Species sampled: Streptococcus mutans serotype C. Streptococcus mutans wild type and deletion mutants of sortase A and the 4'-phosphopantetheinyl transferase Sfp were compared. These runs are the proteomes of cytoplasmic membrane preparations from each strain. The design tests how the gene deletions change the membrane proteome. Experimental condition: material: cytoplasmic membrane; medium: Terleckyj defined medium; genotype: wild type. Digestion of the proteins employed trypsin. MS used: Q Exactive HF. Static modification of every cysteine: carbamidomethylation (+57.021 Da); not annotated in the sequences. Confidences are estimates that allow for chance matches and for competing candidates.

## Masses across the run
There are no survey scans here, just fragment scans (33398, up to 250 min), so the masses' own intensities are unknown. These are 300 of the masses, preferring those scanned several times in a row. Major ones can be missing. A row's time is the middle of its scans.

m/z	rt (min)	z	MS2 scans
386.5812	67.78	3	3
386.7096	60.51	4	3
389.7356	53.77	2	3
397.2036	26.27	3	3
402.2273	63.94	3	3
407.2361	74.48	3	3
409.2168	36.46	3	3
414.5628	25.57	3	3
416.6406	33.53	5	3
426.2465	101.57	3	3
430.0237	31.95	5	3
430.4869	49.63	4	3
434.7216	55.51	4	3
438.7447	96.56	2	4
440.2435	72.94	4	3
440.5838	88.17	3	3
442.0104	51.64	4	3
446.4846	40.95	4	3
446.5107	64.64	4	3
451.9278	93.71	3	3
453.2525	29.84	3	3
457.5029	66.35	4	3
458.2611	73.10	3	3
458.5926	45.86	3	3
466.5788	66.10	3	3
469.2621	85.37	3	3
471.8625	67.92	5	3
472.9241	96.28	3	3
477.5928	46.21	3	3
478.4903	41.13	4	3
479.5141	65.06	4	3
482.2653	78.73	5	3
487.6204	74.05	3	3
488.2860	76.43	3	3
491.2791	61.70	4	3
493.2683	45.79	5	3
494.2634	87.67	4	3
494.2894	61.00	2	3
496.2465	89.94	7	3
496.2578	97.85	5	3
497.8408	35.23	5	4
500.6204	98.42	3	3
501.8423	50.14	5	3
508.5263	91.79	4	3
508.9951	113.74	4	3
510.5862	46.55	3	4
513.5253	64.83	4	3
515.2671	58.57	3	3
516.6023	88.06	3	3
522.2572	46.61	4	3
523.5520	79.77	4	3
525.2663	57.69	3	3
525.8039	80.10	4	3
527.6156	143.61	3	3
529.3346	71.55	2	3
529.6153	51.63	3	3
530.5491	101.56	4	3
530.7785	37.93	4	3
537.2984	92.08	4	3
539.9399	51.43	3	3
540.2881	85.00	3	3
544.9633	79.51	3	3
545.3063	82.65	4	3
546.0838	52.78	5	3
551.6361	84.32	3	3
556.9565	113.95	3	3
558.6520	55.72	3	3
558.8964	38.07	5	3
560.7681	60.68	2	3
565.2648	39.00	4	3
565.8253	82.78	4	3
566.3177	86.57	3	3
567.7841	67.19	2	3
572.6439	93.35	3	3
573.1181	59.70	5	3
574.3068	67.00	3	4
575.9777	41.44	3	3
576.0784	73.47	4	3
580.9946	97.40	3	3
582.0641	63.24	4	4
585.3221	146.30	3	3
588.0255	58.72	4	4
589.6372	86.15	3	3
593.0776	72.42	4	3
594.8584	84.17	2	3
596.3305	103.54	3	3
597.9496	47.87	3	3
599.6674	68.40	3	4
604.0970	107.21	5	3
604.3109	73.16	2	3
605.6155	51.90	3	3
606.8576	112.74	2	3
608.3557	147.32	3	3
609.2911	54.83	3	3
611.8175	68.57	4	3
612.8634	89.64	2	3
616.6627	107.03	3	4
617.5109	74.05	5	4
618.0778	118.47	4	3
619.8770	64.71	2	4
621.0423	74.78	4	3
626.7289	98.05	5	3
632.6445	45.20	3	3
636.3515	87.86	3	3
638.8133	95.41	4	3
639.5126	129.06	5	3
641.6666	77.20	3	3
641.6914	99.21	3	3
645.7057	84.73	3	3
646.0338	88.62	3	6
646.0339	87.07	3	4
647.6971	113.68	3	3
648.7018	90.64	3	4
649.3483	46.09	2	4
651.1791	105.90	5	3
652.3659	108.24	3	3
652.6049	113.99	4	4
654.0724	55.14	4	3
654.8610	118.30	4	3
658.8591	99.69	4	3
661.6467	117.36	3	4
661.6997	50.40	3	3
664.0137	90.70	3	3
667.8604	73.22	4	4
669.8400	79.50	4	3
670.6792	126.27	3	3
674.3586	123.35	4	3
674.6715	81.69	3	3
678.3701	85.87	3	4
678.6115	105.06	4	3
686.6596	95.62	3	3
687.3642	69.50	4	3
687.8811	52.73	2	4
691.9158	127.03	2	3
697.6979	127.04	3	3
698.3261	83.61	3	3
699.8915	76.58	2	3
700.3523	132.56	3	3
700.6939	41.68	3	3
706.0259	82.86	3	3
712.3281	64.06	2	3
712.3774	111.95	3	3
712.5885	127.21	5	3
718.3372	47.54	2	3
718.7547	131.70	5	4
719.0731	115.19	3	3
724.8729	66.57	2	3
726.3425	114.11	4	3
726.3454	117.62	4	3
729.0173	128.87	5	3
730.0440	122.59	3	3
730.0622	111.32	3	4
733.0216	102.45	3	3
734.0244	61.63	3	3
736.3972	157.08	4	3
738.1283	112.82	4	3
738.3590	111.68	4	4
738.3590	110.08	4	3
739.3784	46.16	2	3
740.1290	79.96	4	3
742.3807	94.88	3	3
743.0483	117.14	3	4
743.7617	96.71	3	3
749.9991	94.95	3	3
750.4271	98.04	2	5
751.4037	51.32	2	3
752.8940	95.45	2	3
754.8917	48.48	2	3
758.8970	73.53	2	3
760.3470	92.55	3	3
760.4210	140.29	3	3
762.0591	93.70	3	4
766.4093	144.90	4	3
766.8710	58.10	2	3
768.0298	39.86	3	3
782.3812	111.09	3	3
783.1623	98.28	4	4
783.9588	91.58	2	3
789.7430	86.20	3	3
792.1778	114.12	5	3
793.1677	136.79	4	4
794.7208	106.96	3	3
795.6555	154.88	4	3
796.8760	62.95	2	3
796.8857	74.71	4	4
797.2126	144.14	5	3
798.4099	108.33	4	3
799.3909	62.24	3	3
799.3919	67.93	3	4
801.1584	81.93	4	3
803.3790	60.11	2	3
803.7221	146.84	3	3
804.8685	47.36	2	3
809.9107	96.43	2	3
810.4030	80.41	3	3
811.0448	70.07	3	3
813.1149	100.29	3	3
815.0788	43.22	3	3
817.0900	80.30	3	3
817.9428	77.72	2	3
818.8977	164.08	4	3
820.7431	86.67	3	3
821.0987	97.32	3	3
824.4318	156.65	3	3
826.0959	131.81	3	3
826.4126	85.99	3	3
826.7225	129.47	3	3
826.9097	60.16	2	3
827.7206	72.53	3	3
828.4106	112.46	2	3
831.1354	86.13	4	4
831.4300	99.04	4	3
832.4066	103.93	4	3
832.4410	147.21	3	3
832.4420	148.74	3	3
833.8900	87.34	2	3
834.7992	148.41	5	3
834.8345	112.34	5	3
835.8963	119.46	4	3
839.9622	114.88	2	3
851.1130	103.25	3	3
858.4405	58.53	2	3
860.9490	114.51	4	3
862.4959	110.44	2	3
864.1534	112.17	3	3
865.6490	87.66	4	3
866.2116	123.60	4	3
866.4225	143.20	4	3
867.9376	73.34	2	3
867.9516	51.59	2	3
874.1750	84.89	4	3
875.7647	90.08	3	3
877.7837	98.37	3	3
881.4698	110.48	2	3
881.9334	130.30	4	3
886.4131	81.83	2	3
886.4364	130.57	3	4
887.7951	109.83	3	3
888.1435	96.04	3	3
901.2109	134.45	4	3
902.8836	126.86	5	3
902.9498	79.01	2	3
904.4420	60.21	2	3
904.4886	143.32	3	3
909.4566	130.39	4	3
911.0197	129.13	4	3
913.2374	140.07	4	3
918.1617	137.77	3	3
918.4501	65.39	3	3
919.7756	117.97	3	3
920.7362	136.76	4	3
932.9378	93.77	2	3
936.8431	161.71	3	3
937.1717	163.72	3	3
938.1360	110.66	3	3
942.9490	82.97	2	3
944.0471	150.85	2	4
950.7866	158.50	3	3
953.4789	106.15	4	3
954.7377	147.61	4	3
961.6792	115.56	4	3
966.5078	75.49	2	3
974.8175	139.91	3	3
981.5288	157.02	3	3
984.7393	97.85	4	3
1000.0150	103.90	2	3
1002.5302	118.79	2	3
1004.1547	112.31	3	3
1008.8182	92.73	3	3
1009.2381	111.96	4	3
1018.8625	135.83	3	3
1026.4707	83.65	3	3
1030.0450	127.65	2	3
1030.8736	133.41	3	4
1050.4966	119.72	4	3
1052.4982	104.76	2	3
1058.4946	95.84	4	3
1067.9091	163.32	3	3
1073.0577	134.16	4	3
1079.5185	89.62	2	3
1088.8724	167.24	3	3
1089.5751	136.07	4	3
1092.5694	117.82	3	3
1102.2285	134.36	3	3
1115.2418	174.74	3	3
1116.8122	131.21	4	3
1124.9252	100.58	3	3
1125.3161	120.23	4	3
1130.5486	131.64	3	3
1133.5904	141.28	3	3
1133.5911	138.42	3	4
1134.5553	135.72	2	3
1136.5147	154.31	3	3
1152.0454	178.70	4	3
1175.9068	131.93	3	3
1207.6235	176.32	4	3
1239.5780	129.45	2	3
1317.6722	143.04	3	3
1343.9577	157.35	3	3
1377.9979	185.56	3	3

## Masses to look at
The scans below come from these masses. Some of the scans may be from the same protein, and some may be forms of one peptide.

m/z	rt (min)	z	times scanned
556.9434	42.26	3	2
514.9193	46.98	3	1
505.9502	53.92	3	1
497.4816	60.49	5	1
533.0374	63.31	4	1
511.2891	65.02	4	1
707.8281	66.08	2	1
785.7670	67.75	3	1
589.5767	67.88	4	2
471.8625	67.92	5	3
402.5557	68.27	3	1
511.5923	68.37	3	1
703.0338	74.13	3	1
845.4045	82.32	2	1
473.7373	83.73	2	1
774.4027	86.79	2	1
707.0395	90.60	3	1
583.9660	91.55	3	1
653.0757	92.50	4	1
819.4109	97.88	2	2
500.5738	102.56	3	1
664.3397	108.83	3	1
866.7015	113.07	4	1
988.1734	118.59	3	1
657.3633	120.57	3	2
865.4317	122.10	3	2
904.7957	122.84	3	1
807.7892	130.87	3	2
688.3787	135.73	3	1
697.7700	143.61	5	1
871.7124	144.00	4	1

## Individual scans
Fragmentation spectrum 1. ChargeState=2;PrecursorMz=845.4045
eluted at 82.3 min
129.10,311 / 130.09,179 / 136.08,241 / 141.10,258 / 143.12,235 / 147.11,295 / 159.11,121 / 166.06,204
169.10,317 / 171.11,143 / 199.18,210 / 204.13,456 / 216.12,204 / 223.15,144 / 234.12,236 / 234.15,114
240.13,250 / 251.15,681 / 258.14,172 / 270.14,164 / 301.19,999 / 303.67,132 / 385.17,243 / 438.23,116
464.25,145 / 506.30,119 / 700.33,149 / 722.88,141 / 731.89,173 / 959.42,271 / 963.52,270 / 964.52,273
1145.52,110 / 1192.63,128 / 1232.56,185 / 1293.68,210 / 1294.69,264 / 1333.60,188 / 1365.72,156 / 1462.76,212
Peaks accounted for: 129.10 y1-18, 130.09 y1-17, 136.08 imm. Y, 143.12 a2, 147.11 y1, 171.11 b2, 204.13 y2, 240.13 b3-18, 258.14 b3, 438.23 y4, 700.33 y6, 959.42 y8, 1145.52 y10, 1232.56 y11, 1333.60 y12
Peptide call: GISVTSSVMQFDYAGK
Reliability: 0.90
Next best: none in contention

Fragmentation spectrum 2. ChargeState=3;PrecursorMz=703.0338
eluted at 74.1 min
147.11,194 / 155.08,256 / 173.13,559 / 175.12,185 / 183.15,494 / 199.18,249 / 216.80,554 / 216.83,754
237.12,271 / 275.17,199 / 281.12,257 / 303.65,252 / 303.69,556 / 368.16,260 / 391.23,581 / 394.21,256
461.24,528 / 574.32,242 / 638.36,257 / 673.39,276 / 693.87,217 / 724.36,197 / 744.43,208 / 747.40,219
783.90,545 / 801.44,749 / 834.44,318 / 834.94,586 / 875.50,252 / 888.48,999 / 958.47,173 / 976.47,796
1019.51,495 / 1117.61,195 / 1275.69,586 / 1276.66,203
Peaks accounted for: 147.11 y1, 391.23 y3, 638.36 y11^2, 693.87 y12-17^2, 747.40 y6, 783.90 y13^2, 834.44 y14^2, 834.94 y14^2 isotope, 875.50 y7, 1117.61 y9, 1275.69 y11
Peptide call: GDGPITYQGTEIKINEPFK
Reliability: 0.55
Next best: GNGPITYQGTEIKINEPFK at M+1 - 0.35
Different peptides fit this precursor.
Looks chimeric with: EGAQIKDSFIMSGAVIGEGAK, 3+, precursor 703.36. Ions: 275.17 y3, 461.24 y5, 574.32 y6, 673.39 y7, 744.43 y8, 801.44 y9, 888.48 y10, 976.47 b9

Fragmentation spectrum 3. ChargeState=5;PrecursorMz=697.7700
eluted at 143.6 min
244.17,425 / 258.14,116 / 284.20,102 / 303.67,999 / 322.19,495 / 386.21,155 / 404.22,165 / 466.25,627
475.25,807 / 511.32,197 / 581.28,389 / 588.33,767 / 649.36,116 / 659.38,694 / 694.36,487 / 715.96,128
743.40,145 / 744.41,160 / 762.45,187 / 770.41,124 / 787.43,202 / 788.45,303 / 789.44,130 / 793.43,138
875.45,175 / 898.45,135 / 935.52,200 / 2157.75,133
Peaks accounted for: 258.14 y2-18, 322.19 b3, 386.21 y3-18, 404.22 y3, 475.25 y4, 588.33 y5, 649.36 b6, 659.38 y6, 762.45 b7, 770.41 y7-17, 787.43 y7
Peptide call: AHIVDLIKEVTGVDFWKEMTLAEAQALAQEK at M+1
Reliability: 0.90
Next best: none in contention

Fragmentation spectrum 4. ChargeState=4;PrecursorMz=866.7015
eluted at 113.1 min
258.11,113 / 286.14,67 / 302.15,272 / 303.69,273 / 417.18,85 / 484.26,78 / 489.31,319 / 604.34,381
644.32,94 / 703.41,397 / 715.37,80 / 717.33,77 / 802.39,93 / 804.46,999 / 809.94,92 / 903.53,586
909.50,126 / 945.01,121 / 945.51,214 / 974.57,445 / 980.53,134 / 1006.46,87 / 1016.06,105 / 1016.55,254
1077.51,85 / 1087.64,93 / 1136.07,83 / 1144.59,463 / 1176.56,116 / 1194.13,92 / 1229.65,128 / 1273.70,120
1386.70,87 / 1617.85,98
Peaks accounted for: 258.11 internal QE, 302.15 b3, 417.18 internal GMLD, 489.31 y4, 604.34 y5, 703.41 y6, 804.46 y7, 903.53 y8, 909.50 y17^2, 945.01 y18^2, 945.51 y18^2 isotope, 974.57 y9, 980.53 y19^2, 1006.46 b9, 1016.06 y20^2, 1077.51 b10, 1087.64 y10, 1136.07 y22-17^2, 1144.59 y22^2, 1176.56 b11, 1194.13 y23^2, 1229.65 y24^2, 1273.70 y12, 1617.85 y15
Peptide call: IGMLDYNAQAVQEAAASISKEDALAVTVDVSKR
Reliability: 0.99
Next best: none in contention

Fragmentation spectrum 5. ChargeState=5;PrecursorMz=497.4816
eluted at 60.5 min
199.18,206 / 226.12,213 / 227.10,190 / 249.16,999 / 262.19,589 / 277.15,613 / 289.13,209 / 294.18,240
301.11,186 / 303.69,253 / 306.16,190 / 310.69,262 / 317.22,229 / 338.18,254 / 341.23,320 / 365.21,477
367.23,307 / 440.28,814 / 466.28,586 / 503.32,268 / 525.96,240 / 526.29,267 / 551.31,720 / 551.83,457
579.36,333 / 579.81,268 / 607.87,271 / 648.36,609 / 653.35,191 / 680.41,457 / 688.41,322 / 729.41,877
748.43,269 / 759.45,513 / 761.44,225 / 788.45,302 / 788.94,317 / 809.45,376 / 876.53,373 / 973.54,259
Peaks accounted for: 341.23 b3, 466.28 y3, 525.96 b14^3, 526.29 b14^3 isotope, 579.36 y4, 680.41 y5, 759.45 b7-18, 809.45 y6
Peptide call: ALRPLPEKFHGLTDVETIYRK
Reliability: 0.90
Next best: none in contention
Looks chimeric with: LLHHFLPESVLGK, 3+, precursor 497.29. Ions: 317.22 y3, 503.32 y5, 648.36 b5, 729.41 y7

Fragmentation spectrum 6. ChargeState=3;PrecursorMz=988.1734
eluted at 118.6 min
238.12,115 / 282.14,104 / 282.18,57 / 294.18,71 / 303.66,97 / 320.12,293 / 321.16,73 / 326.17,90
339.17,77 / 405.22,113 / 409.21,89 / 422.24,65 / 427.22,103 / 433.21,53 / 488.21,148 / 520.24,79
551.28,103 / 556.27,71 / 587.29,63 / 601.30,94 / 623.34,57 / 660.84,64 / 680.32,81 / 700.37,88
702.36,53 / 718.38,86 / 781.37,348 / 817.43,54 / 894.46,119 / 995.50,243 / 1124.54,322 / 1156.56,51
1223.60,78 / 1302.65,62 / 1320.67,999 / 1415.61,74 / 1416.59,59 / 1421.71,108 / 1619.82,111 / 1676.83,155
Peaks accounted for: 294.18 y2, 320.12 b3, 326.17 internal PVE, 405.22 y3-17, 422.24 y3, 427.22 internal TPVE, 433.21 b4, 520.24 b5, 551.28 y4, 601.30 b6-18, 660.84 y11^2, 680.32 y5, 700.37 b7-18, 702.36 y12-18^2, 718.38 b7, 781.37 y6, 817.43 b8, 894.46 y7, 995.50 y8, 1124.54 y9, 1156.56 b12-17, 1223.60 y10, 1302.65 y11-18, 1320.67 y11, 1421.71 y12, 1619.82 y14, 1676.83 y15
Peptide call: FGDLSVVVNNAGLGPTTPVETITEEQFK
Reliability: 0.99
Next best: none in contention

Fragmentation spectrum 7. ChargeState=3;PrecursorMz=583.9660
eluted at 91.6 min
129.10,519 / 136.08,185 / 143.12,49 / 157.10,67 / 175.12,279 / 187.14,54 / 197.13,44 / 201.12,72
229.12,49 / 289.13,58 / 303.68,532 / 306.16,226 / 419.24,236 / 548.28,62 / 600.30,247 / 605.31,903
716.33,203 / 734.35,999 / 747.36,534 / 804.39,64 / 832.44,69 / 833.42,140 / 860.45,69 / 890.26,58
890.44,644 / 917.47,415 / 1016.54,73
Peaks accounted for: 129.10 internal GV-28, 157.10 internal GV, 175.12 y1, 201.12 internal DI-28, 229.12 internal DI, 289.13 y2-17, 306.16 y2, 419.24 y3, 548.28 y4, 600.30 b6, 605.31 y5, 716.33 y6-18, 734.35 y6, 747.36 b7, 833.42 y7, 860.45 b8, 890.44 y8, 917.47 b9, 1016.54 b10
Peptide call: KADIGDFLGVEGEIMR
Reliability: 0.99
Next best: none in contention

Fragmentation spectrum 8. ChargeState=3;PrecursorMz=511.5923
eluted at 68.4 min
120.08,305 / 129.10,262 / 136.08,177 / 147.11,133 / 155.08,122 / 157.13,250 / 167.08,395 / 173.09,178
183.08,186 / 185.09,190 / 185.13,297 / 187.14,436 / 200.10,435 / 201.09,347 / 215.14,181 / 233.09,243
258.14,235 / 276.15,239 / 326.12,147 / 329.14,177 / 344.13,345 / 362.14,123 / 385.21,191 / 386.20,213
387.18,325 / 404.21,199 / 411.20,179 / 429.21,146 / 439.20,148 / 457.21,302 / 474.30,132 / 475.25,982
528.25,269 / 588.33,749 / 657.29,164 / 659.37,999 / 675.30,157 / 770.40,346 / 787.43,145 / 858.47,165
Peaks accounted for: 129.10 y1-18, 147.11 y1, 157.13 internal LA-28, 173.09 internal AE-28, 183.08 internal AE-18, 185.13 internal LA, 187.14 internal TL-28, 200.10 internal AQ, 201.09 internal AE, 215.14 internal TL, 233.09 a2, 258.14 y2-18, 276.15 y2, 329.14 internal EAQ, 344.13 b3-18, 362.14 b3, 385.21 y7-18^2, 386.20 y3-18, 387.18 y3-17, 404.21 y3, 457.21 b4-18, 475.25 y4, 528.25 b5-18, 588.33 y5, 657.29 b6-18, 659.37 y6, 675.30 b6, 770.40 y7-17, 787.43 y7, 858.47 y8
Peptide call: EMTLAEAQALAQEK
Reliability: 0.99
Next best: none in contention

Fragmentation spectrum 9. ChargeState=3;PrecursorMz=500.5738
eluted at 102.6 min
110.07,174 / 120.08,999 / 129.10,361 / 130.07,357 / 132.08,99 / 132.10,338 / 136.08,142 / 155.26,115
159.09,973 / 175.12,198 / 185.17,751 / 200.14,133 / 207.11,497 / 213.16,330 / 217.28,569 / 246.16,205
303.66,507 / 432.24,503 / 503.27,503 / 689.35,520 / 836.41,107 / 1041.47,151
Peaks accounted for: 120.08 imm. F, 159.09 imm. W, 175.12 y1, 207.11 a2, 246.16 y2, 432.24 y3, 503.27 y4, 689.35 y5, 836.41 y6
Peptide call: SFAQETFWAWAR
Reliability: 0.99
Next best: none in contention

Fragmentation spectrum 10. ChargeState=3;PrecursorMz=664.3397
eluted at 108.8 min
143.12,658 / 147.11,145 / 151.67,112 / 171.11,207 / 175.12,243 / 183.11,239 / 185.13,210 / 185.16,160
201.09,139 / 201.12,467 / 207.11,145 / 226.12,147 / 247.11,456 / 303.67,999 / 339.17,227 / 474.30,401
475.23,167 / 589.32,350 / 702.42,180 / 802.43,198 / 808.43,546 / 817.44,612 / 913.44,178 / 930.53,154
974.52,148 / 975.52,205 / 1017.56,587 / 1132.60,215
Peaks accounted for: 175.12 y1, 201.12 a2, 339.17 b3-18, 474.30 y4, 589.32 y5, 702.42 y6, 817.44 y7, 930.53 y8, 1017.56 y9
Peptide call: EVQFDNIQSLDLDLSVR
Reliability: 0.90
Next best: none in contention

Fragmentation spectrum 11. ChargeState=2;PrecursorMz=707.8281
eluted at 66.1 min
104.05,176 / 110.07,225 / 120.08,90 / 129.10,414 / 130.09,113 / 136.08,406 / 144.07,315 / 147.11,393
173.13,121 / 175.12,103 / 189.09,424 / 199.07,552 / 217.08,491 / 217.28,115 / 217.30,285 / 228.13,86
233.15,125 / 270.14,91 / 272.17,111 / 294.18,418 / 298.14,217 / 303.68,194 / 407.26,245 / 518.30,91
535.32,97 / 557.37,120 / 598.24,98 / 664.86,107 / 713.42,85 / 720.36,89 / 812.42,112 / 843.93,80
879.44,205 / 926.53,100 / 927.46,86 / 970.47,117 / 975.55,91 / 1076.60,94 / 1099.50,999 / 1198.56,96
Peaks accounted for: 120.08 imm. F, 129.10 y1-18, 130.09 y1-17, 136.08 imm. Y, 147.11 y1, 189.09 a2, 199.07 b2-18, 217.08 b2, 294.18 y2, 298.14 b3-18, 407.26 y3, 518.30 y4-17, 535.32 y4, 812.42 y6, 927.46 y7, 1099.50 y9, 1198.56 y10
Peptide call: DTVGDDNYQIFK
Reliability: 0.99
Next best: none in contention

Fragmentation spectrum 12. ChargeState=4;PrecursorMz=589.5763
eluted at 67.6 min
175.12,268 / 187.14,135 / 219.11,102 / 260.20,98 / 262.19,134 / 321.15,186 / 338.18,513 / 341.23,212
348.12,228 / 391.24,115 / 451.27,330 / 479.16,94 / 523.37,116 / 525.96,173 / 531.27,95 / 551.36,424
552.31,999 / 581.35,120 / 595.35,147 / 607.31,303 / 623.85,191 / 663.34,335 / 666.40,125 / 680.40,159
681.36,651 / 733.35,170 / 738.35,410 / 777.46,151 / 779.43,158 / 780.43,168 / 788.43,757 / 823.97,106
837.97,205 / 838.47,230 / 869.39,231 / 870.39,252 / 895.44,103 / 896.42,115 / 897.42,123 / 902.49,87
Relative to scan 5, the neutral mass is about 128.10 Da lighter. Recurring here: scan 5's b3 and b14^3. Moved by the same mass: scan 5's y3 to 338.18 (y2 here), y4 to 451.27 (y3 here), y5 to 552.31 (y4 here), y6 to 681.36 (y5 here).
Peaks accounted for: 175.12 y1, 321.15 y2-17, 338.18 y2, 341.23 b3, 451.27 y3, 523.37 a5, 525.96 b14^3, 551.36 b5, 552.31 y4, 595.35 b10^2, 623.85 b11^2, 663.34 y5-18, 680.40 b12^2, 681.36 y5, 777.46 b7, 779.43 b14-18^2, 780.43 y6, 788.43 b14^2, 837.97 b15^2, 838.47 b15^2 isotope, 895.44 y7, 902.49 b16^2
Peptide call: ALRPLPEKFHGLTDVETIYR
Reliability: 0.99
Next best: none in contention
Looks chimeric with: AMKETTAYMMTDMLK, 3+, precursor 588.94. Ions: 260.20 y2, 391.24 y3, 607.31 y5, 733.35 b7, 738.35 y6, 869.39 y7

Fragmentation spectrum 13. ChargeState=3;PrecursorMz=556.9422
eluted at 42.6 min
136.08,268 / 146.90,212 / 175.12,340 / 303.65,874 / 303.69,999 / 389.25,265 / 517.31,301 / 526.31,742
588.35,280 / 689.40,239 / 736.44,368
Peaks accounted for: 175.12 y1, 517.31 y5, 588.35 y6, 689.40 y7
Peptide call: EELHDINETATIAGR
Reliability: 0.90
Next best: none in contention

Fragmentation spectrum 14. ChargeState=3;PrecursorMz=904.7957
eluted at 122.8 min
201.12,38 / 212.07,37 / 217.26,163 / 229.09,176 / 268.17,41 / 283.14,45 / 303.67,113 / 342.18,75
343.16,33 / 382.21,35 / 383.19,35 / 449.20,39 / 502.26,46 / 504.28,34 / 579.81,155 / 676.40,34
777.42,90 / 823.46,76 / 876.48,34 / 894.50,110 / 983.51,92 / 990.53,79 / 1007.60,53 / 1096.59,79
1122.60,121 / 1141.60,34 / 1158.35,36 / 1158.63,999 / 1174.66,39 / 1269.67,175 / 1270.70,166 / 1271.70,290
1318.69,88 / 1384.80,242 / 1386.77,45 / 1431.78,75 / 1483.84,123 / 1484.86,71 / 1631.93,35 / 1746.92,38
Peaks accounted for: 268.17 b3-18, 283.14 internal PAN, 343.16 internal LGGD, 382.21 b5-18, 449.20 internal DSFV, 502.26 y4, 579.81 y10^2, 777.42 y6, 876.48 y7, 990.53 y8, 1141.60 y10-17, 1158.63 y10, 1271.70 y11, 1384.80 y12, 1483.84 y13
Peptide call: ATLGGDMSFDSFVIIPANVFKTPER
Reliability: 0.90
Next best: none in contention

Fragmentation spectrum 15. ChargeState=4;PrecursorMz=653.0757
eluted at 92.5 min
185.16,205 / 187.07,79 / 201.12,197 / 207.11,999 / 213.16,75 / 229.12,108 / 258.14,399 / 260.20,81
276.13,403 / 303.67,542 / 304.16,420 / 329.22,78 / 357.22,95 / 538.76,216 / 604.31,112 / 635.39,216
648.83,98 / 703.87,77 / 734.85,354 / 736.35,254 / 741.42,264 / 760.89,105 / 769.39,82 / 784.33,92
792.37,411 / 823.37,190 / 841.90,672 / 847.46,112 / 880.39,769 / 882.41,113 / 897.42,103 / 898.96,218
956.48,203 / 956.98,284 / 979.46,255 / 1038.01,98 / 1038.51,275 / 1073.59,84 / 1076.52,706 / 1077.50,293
Peaks accounted for: 207.11 a2, 304.16 y2, 703.87 y11^2, 760.89 y12^2, 898.96 y14^2, 956.48 y15^2, 956.98 y15^2 isotope, 1038.01 y16^2, 1038.51 y16^2 isotope
Peptide call: SFEGLYDLYNQRLELYKGDER at M+1
Reliability: 0.90
Next best: none in contention

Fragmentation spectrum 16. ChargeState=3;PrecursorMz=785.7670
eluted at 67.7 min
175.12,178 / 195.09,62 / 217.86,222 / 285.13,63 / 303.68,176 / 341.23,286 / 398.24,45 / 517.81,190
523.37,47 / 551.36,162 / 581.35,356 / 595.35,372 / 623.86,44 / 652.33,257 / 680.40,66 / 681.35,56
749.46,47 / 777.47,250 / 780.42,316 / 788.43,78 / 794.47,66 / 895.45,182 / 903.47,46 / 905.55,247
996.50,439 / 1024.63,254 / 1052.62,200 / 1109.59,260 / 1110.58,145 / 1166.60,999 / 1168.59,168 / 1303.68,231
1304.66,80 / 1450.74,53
Same neutral mass as scan 12, at another charge and at about the same time. Shared peaks include that scan's b10^2, b11^2, b12^2, b14^2, y1, y5, y6 and y7.
Peaks accounted for: 175.12 y1, 195.09 internal HG, 285.13 internal FH, 341.23 b3, 517.81 b9-18^2, 523.37 a5, 551.36 b5, 595.35 b10^2, 623.86 b11^2, 652.33 y11^2, 680.40 b12^2, 681.35 y5, 749.46 a7, 777.47 b7, 780.42 y6, 788.43 b14^2, 895.45 y7, 905.55 b8, 996.50 y8, 1024.63 a9, 1052.62 b9, 1109.59 y9, 1166.60 y10, 1303.68 y11, 1450.74 y12
Peptide call: ALRPLPEKFHGLTDVETIYR
Reliability: 0.99
Next best: none in contention

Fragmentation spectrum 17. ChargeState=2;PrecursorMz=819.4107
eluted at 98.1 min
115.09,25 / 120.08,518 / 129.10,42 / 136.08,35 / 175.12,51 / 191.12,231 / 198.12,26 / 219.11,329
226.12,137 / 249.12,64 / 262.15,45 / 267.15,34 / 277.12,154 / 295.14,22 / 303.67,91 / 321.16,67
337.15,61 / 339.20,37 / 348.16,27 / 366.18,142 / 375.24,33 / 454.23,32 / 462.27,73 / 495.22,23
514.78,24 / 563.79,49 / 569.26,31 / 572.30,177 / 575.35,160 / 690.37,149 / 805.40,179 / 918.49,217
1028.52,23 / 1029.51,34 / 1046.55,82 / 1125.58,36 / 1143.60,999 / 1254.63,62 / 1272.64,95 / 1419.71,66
Peaks accounted for: 120.08 imm. F, 175.12 y1, 191.12 a2, 198.12 internal PQ-28, 219.11 b2, 226.12 internal PQ, 249.12 internal FE-28, 262.15 y2, 267.15 internal FF-28, 277.12 internal FE, 295.14 internal FF, 339.20 internal PQL, 366.18 b3, 375.24 y3, 454.23 internal PQLD, 462.27 y4, 495.22 b4, 514.78 y9-18^2, 563.79 y10-17^2, 569.26 internal PQLDD, 572.30 y10^2, 575.35 y5, 690.37 y6, 805.40 y7, 918.49 y8, 1029.51 y9-17, 1046.55 y9, 1125.58 y10-18, 1143.60 y10, 1254.63 y11-18, 1272.64 y11, 1419.71 y12
Peptide call: AFFEPQLDDLSISR
Reliability: 0.99
Next best: none in contention

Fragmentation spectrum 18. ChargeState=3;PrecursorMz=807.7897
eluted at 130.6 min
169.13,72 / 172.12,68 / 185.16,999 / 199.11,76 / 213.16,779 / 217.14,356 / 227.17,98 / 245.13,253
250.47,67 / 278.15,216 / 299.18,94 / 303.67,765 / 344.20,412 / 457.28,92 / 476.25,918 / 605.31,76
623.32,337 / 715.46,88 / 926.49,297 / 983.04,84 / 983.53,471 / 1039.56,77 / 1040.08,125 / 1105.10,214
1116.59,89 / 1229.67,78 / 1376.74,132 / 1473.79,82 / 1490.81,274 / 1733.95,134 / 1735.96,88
Peaks accounted for: 185.16 a2, 199.11 internal PT, 213.16 b2, 217.14 internal ML-28, 227.17 internal LL, 245.13 internal ML, 278.15 y2, 344.20 b3, 457.28 b4, 476.25 y4, 605.31 y5-18, 623.32 y5, 926.49 y16^2, 983.04 y17^2, 1105.10 y19^2, 1473.79 b13
Peptide call: LVMLLTDTTTIRDVLLFPTMK
Reliability: 0.90
Next best: none in contention

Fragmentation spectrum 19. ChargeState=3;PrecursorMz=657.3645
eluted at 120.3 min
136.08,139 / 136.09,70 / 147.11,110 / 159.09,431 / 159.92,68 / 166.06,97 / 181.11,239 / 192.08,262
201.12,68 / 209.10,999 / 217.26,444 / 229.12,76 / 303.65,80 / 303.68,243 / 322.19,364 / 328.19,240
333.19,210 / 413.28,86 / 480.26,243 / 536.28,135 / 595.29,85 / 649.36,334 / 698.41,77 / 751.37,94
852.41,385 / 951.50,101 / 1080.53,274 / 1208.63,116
Peaks accounted for: 147.11 y1, 159.09 imm. W, 181.11 a2, 201.12 internal VT, 209.10 b2, 229.12 internal DL, 322.19 b3, 328.19 internal IVD, 333.19 y2, 480.26 y3, 536.28 b5, 595.29 y4, 649.36 b6, 751.37 y6, 852.41 y7, 951.50 y8, 1080.53 y9, 1208.63 y10
Peptide call: AHIVDLIKEVTGVDFWK
Reliability: 0.99
Next best: none in contention

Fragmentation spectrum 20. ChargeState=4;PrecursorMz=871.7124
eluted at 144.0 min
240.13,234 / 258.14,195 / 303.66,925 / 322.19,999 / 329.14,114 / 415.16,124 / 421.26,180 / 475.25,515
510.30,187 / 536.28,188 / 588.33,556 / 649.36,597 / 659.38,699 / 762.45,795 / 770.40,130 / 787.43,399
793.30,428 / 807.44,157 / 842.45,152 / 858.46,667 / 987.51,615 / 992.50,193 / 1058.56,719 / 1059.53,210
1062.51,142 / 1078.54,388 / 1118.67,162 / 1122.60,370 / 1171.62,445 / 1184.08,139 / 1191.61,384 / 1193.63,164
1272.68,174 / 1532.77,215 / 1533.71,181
Relative to scan 19, the neutral mass is about 1513.75 Da heavier. Shared peaks include that scan's b3, b5 and b6.
Peaks accounted for: 258.14 y2-18, 322.19 b3, 329.14 internal EAQ, 421.26 b4, 475.25 y4, 510.30 b9^2, 536.28 b5, 588.33 y5, 649.36 b6, 659.38 y6, 762.45 b7, 770.40 y7-17, 787.43 y7, 858.46 y8, 987.51 y9, 1058.56 y10, 1118.67 b10, 1171.62 y11, 1272.68 y12, 1532.77 y14
Peptide call: AHIVDLIKEVTGVDFWKEMTLAEAQALAQEK
Reliability: 0.99
Next best: none in contention

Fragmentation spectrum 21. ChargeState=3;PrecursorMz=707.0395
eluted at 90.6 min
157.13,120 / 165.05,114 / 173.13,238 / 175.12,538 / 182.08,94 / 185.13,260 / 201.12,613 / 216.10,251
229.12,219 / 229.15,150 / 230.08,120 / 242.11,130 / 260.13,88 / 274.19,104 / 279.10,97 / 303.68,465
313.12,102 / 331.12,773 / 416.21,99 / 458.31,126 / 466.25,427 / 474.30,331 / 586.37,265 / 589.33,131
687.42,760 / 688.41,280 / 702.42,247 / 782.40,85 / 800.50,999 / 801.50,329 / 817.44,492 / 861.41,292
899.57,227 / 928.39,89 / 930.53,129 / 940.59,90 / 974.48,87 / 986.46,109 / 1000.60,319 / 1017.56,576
Against scan 10, the neutral mass is about 128.10 Da heavier. The peaks in common include that scan's y1, y4, y5, y6, y7, y8 and y9.
Peaks accounted for: 175.12 y1, 274.19 y2, 474.30 y4, 589.33 y5, 702.42 y6, 817.44 y7, 861.41 b7, 930.53 y8, 1017.56 y9
Peptide call: KEVQFDNIQSLDLDLSVR
Reliability: 0.99
Next best: none in contention
Looks chimeric with: TNDIAGDGTTTATVLTQAIVR, 3+, precursor 706.71. Ions: 216.10 b2, 331.12 b3, 458.31 y4, 586.37 y5, 687.42 y6, 800.50 y7, 899.57 y8

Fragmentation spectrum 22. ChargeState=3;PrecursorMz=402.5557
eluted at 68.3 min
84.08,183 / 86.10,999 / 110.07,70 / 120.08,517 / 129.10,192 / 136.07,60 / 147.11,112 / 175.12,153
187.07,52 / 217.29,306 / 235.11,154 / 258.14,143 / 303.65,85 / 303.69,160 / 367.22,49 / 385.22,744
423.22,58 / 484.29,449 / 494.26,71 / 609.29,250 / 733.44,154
Peaks accounted for: nothing assigned
Peptide call: no reliable match

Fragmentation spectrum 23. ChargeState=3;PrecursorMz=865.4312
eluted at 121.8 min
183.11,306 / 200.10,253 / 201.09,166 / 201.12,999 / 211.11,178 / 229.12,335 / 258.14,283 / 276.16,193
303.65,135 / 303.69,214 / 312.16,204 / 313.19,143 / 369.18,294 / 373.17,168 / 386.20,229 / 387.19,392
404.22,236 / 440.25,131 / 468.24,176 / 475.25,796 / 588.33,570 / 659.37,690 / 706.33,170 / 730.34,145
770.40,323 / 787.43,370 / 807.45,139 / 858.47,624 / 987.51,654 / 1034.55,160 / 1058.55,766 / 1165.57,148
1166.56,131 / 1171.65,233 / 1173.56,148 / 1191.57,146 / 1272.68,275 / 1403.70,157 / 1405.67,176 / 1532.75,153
Relative to scan 20, the neutral mass is about 889.55 Da lighter. Recurring here: scan 20's y5, y6, y7, y8, y9, y10, y12 and y14. Shifted by that mass: scan 20's b10 to 229.12 (b2 here).
Peaks accounted for: 200.10 internal AQ, 201.09 internal AE, 201.12 a2, 211.11 b2-18, 229.12 b2, 258.14 y2-18, 276.16 y2, 312.16 b3-18, 313.19 internal QAL, 369.18 b4-18, 373.17 internal TGVD, 386.20 y3-18, 387.19 b4, 404.22 y3, 468.24 b5-18, 475.25 y4, 588.33 y5, 659.37 y6, 730.34 b7-18, 770.40 y7-17, 787.43 y7, 858.47 y8, 987.51 y9, 1058.55 y10, 1173.56 b10-18, 1191.57 b10, 1272.68 y12, 1532.75 y14
Peptide call: EVTGVDFWKEMTLAEAQALAQEK
Reliability: 0.99
Next best: none in contention

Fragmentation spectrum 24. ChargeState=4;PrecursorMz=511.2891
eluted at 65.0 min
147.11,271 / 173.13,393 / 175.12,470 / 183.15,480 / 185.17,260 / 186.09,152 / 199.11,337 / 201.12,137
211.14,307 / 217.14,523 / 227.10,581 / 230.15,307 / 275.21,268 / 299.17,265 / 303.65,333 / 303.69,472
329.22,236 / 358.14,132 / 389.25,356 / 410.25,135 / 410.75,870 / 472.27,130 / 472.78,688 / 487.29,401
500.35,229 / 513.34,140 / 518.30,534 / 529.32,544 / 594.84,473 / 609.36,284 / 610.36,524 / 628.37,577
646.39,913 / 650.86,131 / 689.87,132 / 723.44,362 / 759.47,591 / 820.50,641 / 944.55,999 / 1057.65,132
Peaks accounted for: nothing assigned
Peptide call: unassigned

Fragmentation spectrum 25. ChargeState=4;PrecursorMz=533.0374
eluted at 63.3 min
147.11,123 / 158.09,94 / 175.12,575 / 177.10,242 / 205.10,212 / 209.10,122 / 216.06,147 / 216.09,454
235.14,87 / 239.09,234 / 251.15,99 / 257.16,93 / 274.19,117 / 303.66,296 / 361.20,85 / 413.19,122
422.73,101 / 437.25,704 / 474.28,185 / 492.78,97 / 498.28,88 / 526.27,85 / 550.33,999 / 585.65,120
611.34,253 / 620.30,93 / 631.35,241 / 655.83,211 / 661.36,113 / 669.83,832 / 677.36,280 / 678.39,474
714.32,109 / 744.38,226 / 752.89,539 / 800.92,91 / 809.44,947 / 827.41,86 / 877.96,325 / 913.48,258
Peaks accounted for: 158.09 y1-17, 175.12 y1, 177.10 internal GF-28, 205.10 internal GF, 209.10 internal AH, 251.15 internal HL, 257.16 y2-17, 274.19 y2, 413.19 internal GFAH, 437.25 y3, 550.33 y4, 585.65 y14^3, 631.35 y10^2, 661.36 y5-17, 669.83 b12^2, 677.36 y17^3, 678.39 y5, 744.38 y12-17^2, 752.89 y12^2, 800.92 y13-17^2, 809.44 y13^2, 877.96 y14^2, 913.48 y15^2
Peptide call: VGFAHLQDREGQIQIYVR
Reliability: 0.99
Next best: none in contention

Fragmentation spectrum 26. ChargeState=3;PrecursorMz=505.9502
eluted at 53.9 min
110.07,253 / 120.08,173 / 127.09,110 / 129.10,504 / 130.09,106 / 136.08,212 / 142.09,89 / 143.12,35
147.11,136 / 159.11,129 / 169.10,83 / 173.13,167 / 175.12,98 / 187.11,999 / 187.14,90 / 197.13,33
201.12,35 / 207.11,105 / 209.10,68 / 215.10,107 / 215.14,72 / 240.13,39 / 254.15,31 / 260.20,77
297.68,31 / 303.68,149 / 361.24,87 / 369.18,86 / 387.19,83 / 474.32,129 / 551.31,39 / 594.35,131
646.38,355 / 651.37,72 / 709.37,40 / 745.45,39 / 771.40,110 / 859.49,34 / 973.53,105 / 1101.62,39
Peaks accounted for: 129.10 y1-18, 130.09 y1-17, 147.11 y1, 173.13 internal SI-28, 187.11 a2, 187.14 internal IT-28, 197.13 internal IT-18, 201.12 internal SI, 215.10 b2, 215.14 internal IT, 260.20 y2, 361.24 y3, 387.19 internal GDIT, 474.32 y4, 551.31 y10^2, 646.38 y6, 651.37 y12^2, 745.45 y7, 771.40 b7, 859.49 y8, 973.53 y9, 1101.62 y10
Peptide call: DVSIKNNVGDITIK
Reliability: 0.99
Next best: none in contention

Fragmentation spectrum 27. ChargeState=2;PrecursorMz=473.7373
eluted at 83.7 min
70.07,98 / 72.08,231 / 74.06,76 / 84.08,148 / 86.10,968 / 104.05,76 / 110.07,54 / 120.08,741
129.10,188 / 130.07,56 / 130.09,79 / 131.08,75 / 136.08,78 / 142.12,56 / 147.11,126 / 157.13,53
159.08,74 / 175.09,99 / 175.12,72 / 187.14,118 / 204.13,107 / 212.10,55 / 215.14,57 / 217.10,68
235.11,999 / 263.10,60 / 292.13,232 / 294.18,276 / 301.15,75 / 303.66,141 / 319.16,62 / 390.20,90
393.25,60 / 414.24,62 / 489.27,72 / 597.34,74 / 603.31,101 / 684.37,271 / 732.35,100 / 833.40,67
Peaks accounted for: 72.08 imm. V, 84.08 imm. K-17, 120.08 imm. F, 129.10 y1-18, 130.09 y1-17, 147.11 y1, 235.11 a2, 263.10 b2, 292.13 internal FSG, 294.18 y2, 393.25 y3, 597.34 y5, 684.37 y6
Peptide call: DFSGFVFK
Reliability: 0.99
Next best: none in contention
Looks chimeric with: ASAALILTGMVADGK, 3+, precursor 473.26. Ions: 159.08 b2, 204.13 y2, 301.15 b4, 319.16 y3, 390.20 y4, 414.24 b5, 489.27 y5

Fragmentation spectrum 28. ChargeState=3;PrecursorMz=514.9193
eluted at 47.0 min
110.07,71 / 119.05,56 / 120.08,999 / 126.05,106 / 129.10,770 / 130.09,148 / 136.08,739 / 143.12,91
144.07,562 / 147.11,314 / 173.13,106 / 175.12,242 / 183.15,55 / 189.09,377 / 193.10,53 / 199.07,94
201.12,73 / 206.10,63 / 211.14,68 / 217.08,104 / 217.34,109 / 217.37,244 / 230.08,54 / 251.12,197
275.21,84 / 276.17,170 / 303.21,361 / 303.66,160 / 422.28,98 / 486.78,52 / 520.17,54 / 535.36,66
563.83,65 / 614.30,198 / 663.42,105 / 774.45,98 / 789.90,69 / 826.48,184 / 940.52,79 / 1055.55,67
Compared with scan 11, the neutral mass is about 128.09 Da heavier. Shared peaks include scan 11's b2 and y1. Moved by the same mass: that scan's y2 to 422.28 (y3 here), y3 to 535.36 (y4 here), y4 to 663.42 (y5 here), y6 to 940.52 (y7 here), y7 to 1055.55 (y8 here).
Peaks accounted for: 120.08 imm. F, 129.10 y1-18, 130.09 y1-17, 136.08 imm. Y, 147.11 y1, 173.13 internal TV-28, 189.09 a2, 199.07 b2-18, 201.12 internal TV, 217.08 b2, 230.08 internal DN, 275.21 y2, 276.17 internal FK, 422.28 y3, 535.36 y4, 614.30 y10^2, 663.42 y5, 826.48 y6, 940.52 y7, 1055.55 y8
Peptide call: DTVGDDNYQIFKK
Reliability: 0.99
Next best: none in contention

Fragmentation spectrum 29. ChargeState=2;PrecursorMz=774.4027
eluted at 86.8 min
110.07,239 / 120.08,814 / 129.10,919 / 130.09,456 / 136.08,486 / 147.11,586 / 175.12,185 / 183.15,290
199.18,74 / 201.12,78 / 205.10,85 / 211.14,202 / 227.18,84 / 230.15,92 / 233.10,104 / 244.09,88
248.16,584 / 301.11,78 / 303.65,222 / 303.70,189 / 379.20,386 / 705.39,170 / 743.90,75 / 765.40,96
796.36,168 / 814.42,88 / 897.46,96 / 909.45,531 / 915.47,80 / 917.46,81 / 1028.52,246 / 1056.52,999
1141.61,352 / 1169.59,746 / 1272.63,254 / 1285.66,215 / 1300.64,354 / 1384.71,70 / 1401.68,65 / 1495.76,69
Peaks accounted for: 120.08 imm. F, 129.10 y1-18, 130.09 y1-17, 147.11 y1, 205.10 internal MT-28, 230.15 y2-18, 233.10 internal MT, 248.16 y2, 379.20 y3, 765.40 precursor-18^2, 796.36 b6, 909.45 b7, 1028.52 a8, 1056.52 b8, 1141.61 a9, 1169.59 b9, 1300.64 b10, 1401.68 b11
Peptide call: FTDRFELFIMTK
Reliability: 0.99
Next best: none in contention

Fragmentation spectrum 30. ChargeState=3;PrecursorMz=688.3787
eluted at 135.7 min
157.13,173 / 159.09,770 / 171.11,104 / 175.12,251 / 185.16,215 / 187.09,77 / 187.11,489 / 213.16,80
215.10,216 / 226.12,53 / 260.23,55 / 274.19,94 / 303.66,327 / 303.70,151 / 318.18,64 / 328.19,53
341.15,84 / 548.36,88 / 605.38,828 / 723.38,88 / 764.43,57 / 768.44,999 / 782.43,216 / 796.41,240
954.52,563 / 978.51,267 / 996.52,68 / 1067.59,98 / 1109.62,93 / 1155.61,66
Peaks accounted for: 159.09 imm. W, 171.11 internal GL, 175.12 y1, 185.16 internal VI-28, 187.11 a2, 213.16 internal VI, 215.10 b2, 226.12 internal PQ, 328.19 b3, 341.15 internal PQD, 548.36 y4, 605.38 y5, 768.44 y6, 796.41 b7, 954.52 y7, 978.51 b9-18, 996.52 b9, 1067.59 y8, 1109.62 b10
Peptide call: DVIKPQDLSLWYGLFLR
Reliability: 0.90
Next best: none in contention

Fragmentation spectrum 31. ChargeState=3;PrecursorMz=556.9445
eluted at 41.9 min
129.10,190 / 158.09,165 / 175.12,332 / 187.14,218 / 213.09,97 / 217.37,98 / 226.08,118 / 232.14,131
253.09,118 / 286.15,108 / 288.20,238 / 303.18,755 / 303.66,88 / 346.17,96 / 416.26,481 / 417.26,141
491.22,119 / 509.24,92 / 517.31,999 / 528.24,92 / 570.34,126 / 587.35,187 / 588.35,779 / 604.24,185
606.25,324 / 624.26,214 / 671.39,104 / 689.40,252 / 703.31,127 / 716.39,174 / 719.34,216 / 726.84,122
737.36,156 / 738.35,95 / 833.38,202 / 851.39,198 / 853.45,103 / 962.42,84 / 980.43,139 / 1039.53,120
Same precursor as scan 13. The peaks in common include scan 13's y1, y5, y6 and y7.
Peaks accounted for: 158.09 y1-17, 175.12 y1, 232.14 y2, 253.09 internal HD, 286.15 y3-17, 303.18 y3, 416.26 y4, 491.22 b4-18, 509.24 b4, 517.31 y5, 570.34 y6-18, 588.35 y6, 606.25 b5-18, 624.26 b5, 671.39 y7-18, 689.40 y7, 833.38 b7-18, 851.39 b7, 962.42 b8-18, 980.43 b8
Peptide call: EELHDINETATIAGR
Reliability: 0.99
Next best: none in contention

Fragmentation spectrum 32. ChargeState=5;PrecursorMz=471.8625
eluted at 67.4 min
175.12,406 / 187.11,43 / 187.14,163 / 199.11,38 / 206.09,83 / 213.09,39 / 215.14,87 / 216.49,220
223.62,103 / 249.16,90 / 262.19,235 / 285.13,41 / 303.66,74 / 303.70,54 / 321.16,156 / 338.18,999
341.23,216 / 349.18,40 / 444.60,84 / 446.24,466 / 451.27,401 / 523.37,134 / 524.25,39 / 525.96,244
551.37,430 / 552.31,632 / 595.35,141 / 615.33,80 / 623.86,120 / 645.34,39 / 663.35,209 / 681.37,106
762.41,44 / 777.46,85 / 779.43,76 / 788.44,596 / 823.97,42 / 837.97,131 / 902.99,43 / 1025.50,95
Same neutral mass as scan 12, in a different charge state and at about the same time. The peaks in common include that scan's b11^2, b14^2, b14^3, b15^2, y1, y2, y3 and y4.
Peaks accounted for: 175.12 y1, 187.14 internal LT-28, 215.14 internal LT, 285.13 internal FH, 321.16 y2-17, 338.18 y2, 341.23 b3, 451.27 y3, 523.37 a5, 525.96 b14^3, 551.37 b5, 552.31 y4, 595.35 b10^2, 623.86 b11^2, 663.35 y5-18, 762.41 y6-18, 777.46 b7, 779.43 b14-18^2, 788.44 b14^2, 837.97 b15^2
Peptide call: ALRPLPEKFHGLTDVETIYR
Reliability: 0.99
Next best: none in contention

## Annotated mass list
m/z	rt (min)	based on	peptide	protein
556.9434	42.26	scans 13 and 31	EELHDINETATIAGR	lysS
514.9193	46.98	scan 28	DTVGDDNYQIFKK	lysS
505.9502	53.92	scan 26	DVSIKNNVGDITIK	DUF4097 family beta strand repeat protein (A0AAX1K2D8)
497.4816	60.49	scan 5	ALRPLPEKFHGLTDVETIYRK	lysS
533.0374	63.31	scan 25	VGFAHLQDREGQIQIYVR	lysS
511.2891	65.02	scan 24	unassigned	-
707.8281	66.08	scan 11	DTVGDDNYQIFK	lysS
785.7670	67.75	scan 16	ALRPLPEKFHGLTDVETIYR	lysS
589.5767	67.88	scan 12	ALRPLPEKFHGLTDVETIYR	lysS
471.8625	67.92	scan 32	ALRPLPEKFHGLTDVETIYR	lysS
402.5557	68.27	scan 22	unassigned	-
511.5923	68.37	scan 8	EMTLAEAQALAQEK	lysS
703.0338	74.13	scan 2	GDGPITYQGTEIKINEPFK (uncertain)	lysS, if the peptide is right
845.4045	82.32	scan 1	GISVTSSVMQFDYAGK	prfC
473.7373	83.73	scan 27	DFSGFVFK	prfC
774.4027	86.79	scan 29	FTDRFELFIMTK	lysS
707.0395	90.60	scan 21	KEVQFDNIQSLDLDLSVR	DUF4097 family beta strand repeat protein (A0AAX1K2D8)
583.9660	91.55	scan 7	KADIGDFLGVEGEIMR	lysS
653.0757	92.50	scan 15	SFEGLYDLYNQRLELYKGDER at M+1	prfC
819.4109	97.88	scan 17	AFFEPQLDDLSISR	pepN
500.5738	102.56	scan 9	SFAQETFWAWAR	pepN
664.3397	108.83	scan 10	EVQFDNIQSLDLDLSVR	DUF4097 family beta strand repeat protein (A0AAX1K2D8)
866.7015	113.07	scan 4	IGMLDYNAQAVQEAAASISKEDALAVTVDVSKR	diacetyl reductase [(S)-acetoin forming] (A0AAX1K4C2)
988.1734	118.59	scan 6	FGDLSVVVNNAGLGPTTPVETITEEQFK	diacetyl reductase [(S)-acetoin forming] (A0AAX1K4C2)
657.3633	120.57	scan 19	AHIVDLIKEVTGVDFWK	lysS
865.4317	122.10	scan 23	EVTGVDFWKEMTLAEAQALAQEK	lysS
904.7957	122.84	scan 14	ATLGGDMSFDSFVIIPANVFKTPER	pepN
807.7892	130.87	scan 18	LVMLLTDTTTIRDVLLFPTMK	lysS
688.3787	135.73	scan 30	DVIKPQDLSLWYGLFLR	pepN
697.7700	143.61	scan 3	AHIVDLIKEVTGVDFWKEMTLAEAQALAQEK at M+1	lysS
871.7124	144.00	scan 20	AHIVDLIKEVTGVDFWKEMTLAEAQALAQEK	lysS

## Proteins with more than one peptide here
- Scans 1, 15 and 27: 3 peptides of Peptide chain release factor 3 (prfC, Q8DV91). These scans cover residues 64-79, 175-195 and 284-291 of its 514 residues.
- Scans 3, 5, 7, 8, 11, 12, 13, 16, 18, 19, 20, 23, 25, 28, 29, 31 and 32: 13 peptides of Lysine--tRNA ligase (lysS, Q8DUW8). These scans cover residues 54-68, 78-95, 97-124, 143-163, 321-351, 404-415 and 476-496 of its 496 residues. Scan 2 may belong here too.
- Scans 4 and 6: 2 peptides of diacetyl reductase [(S)-acetoin forming] (IGS65_001740, A0AAX1K4C2). These scans cover residues 29-61 and 75-102 of its 254 residues.
- Scans 9, 14, 17 and 30: 4 peptides of Aminopeptidase (pepN, Q8DU26). These scans cover residues 737-753, 755-766, 774-798 and 804-817 of its 849 residues.
- Scans 10, 21 and 26: 3 peptides of DUF4097 family beta strand repeat protein (IGS65_000250, A0AAX1K2D8). These scans cover residues 45-62 and 137-150 of its 275 residues.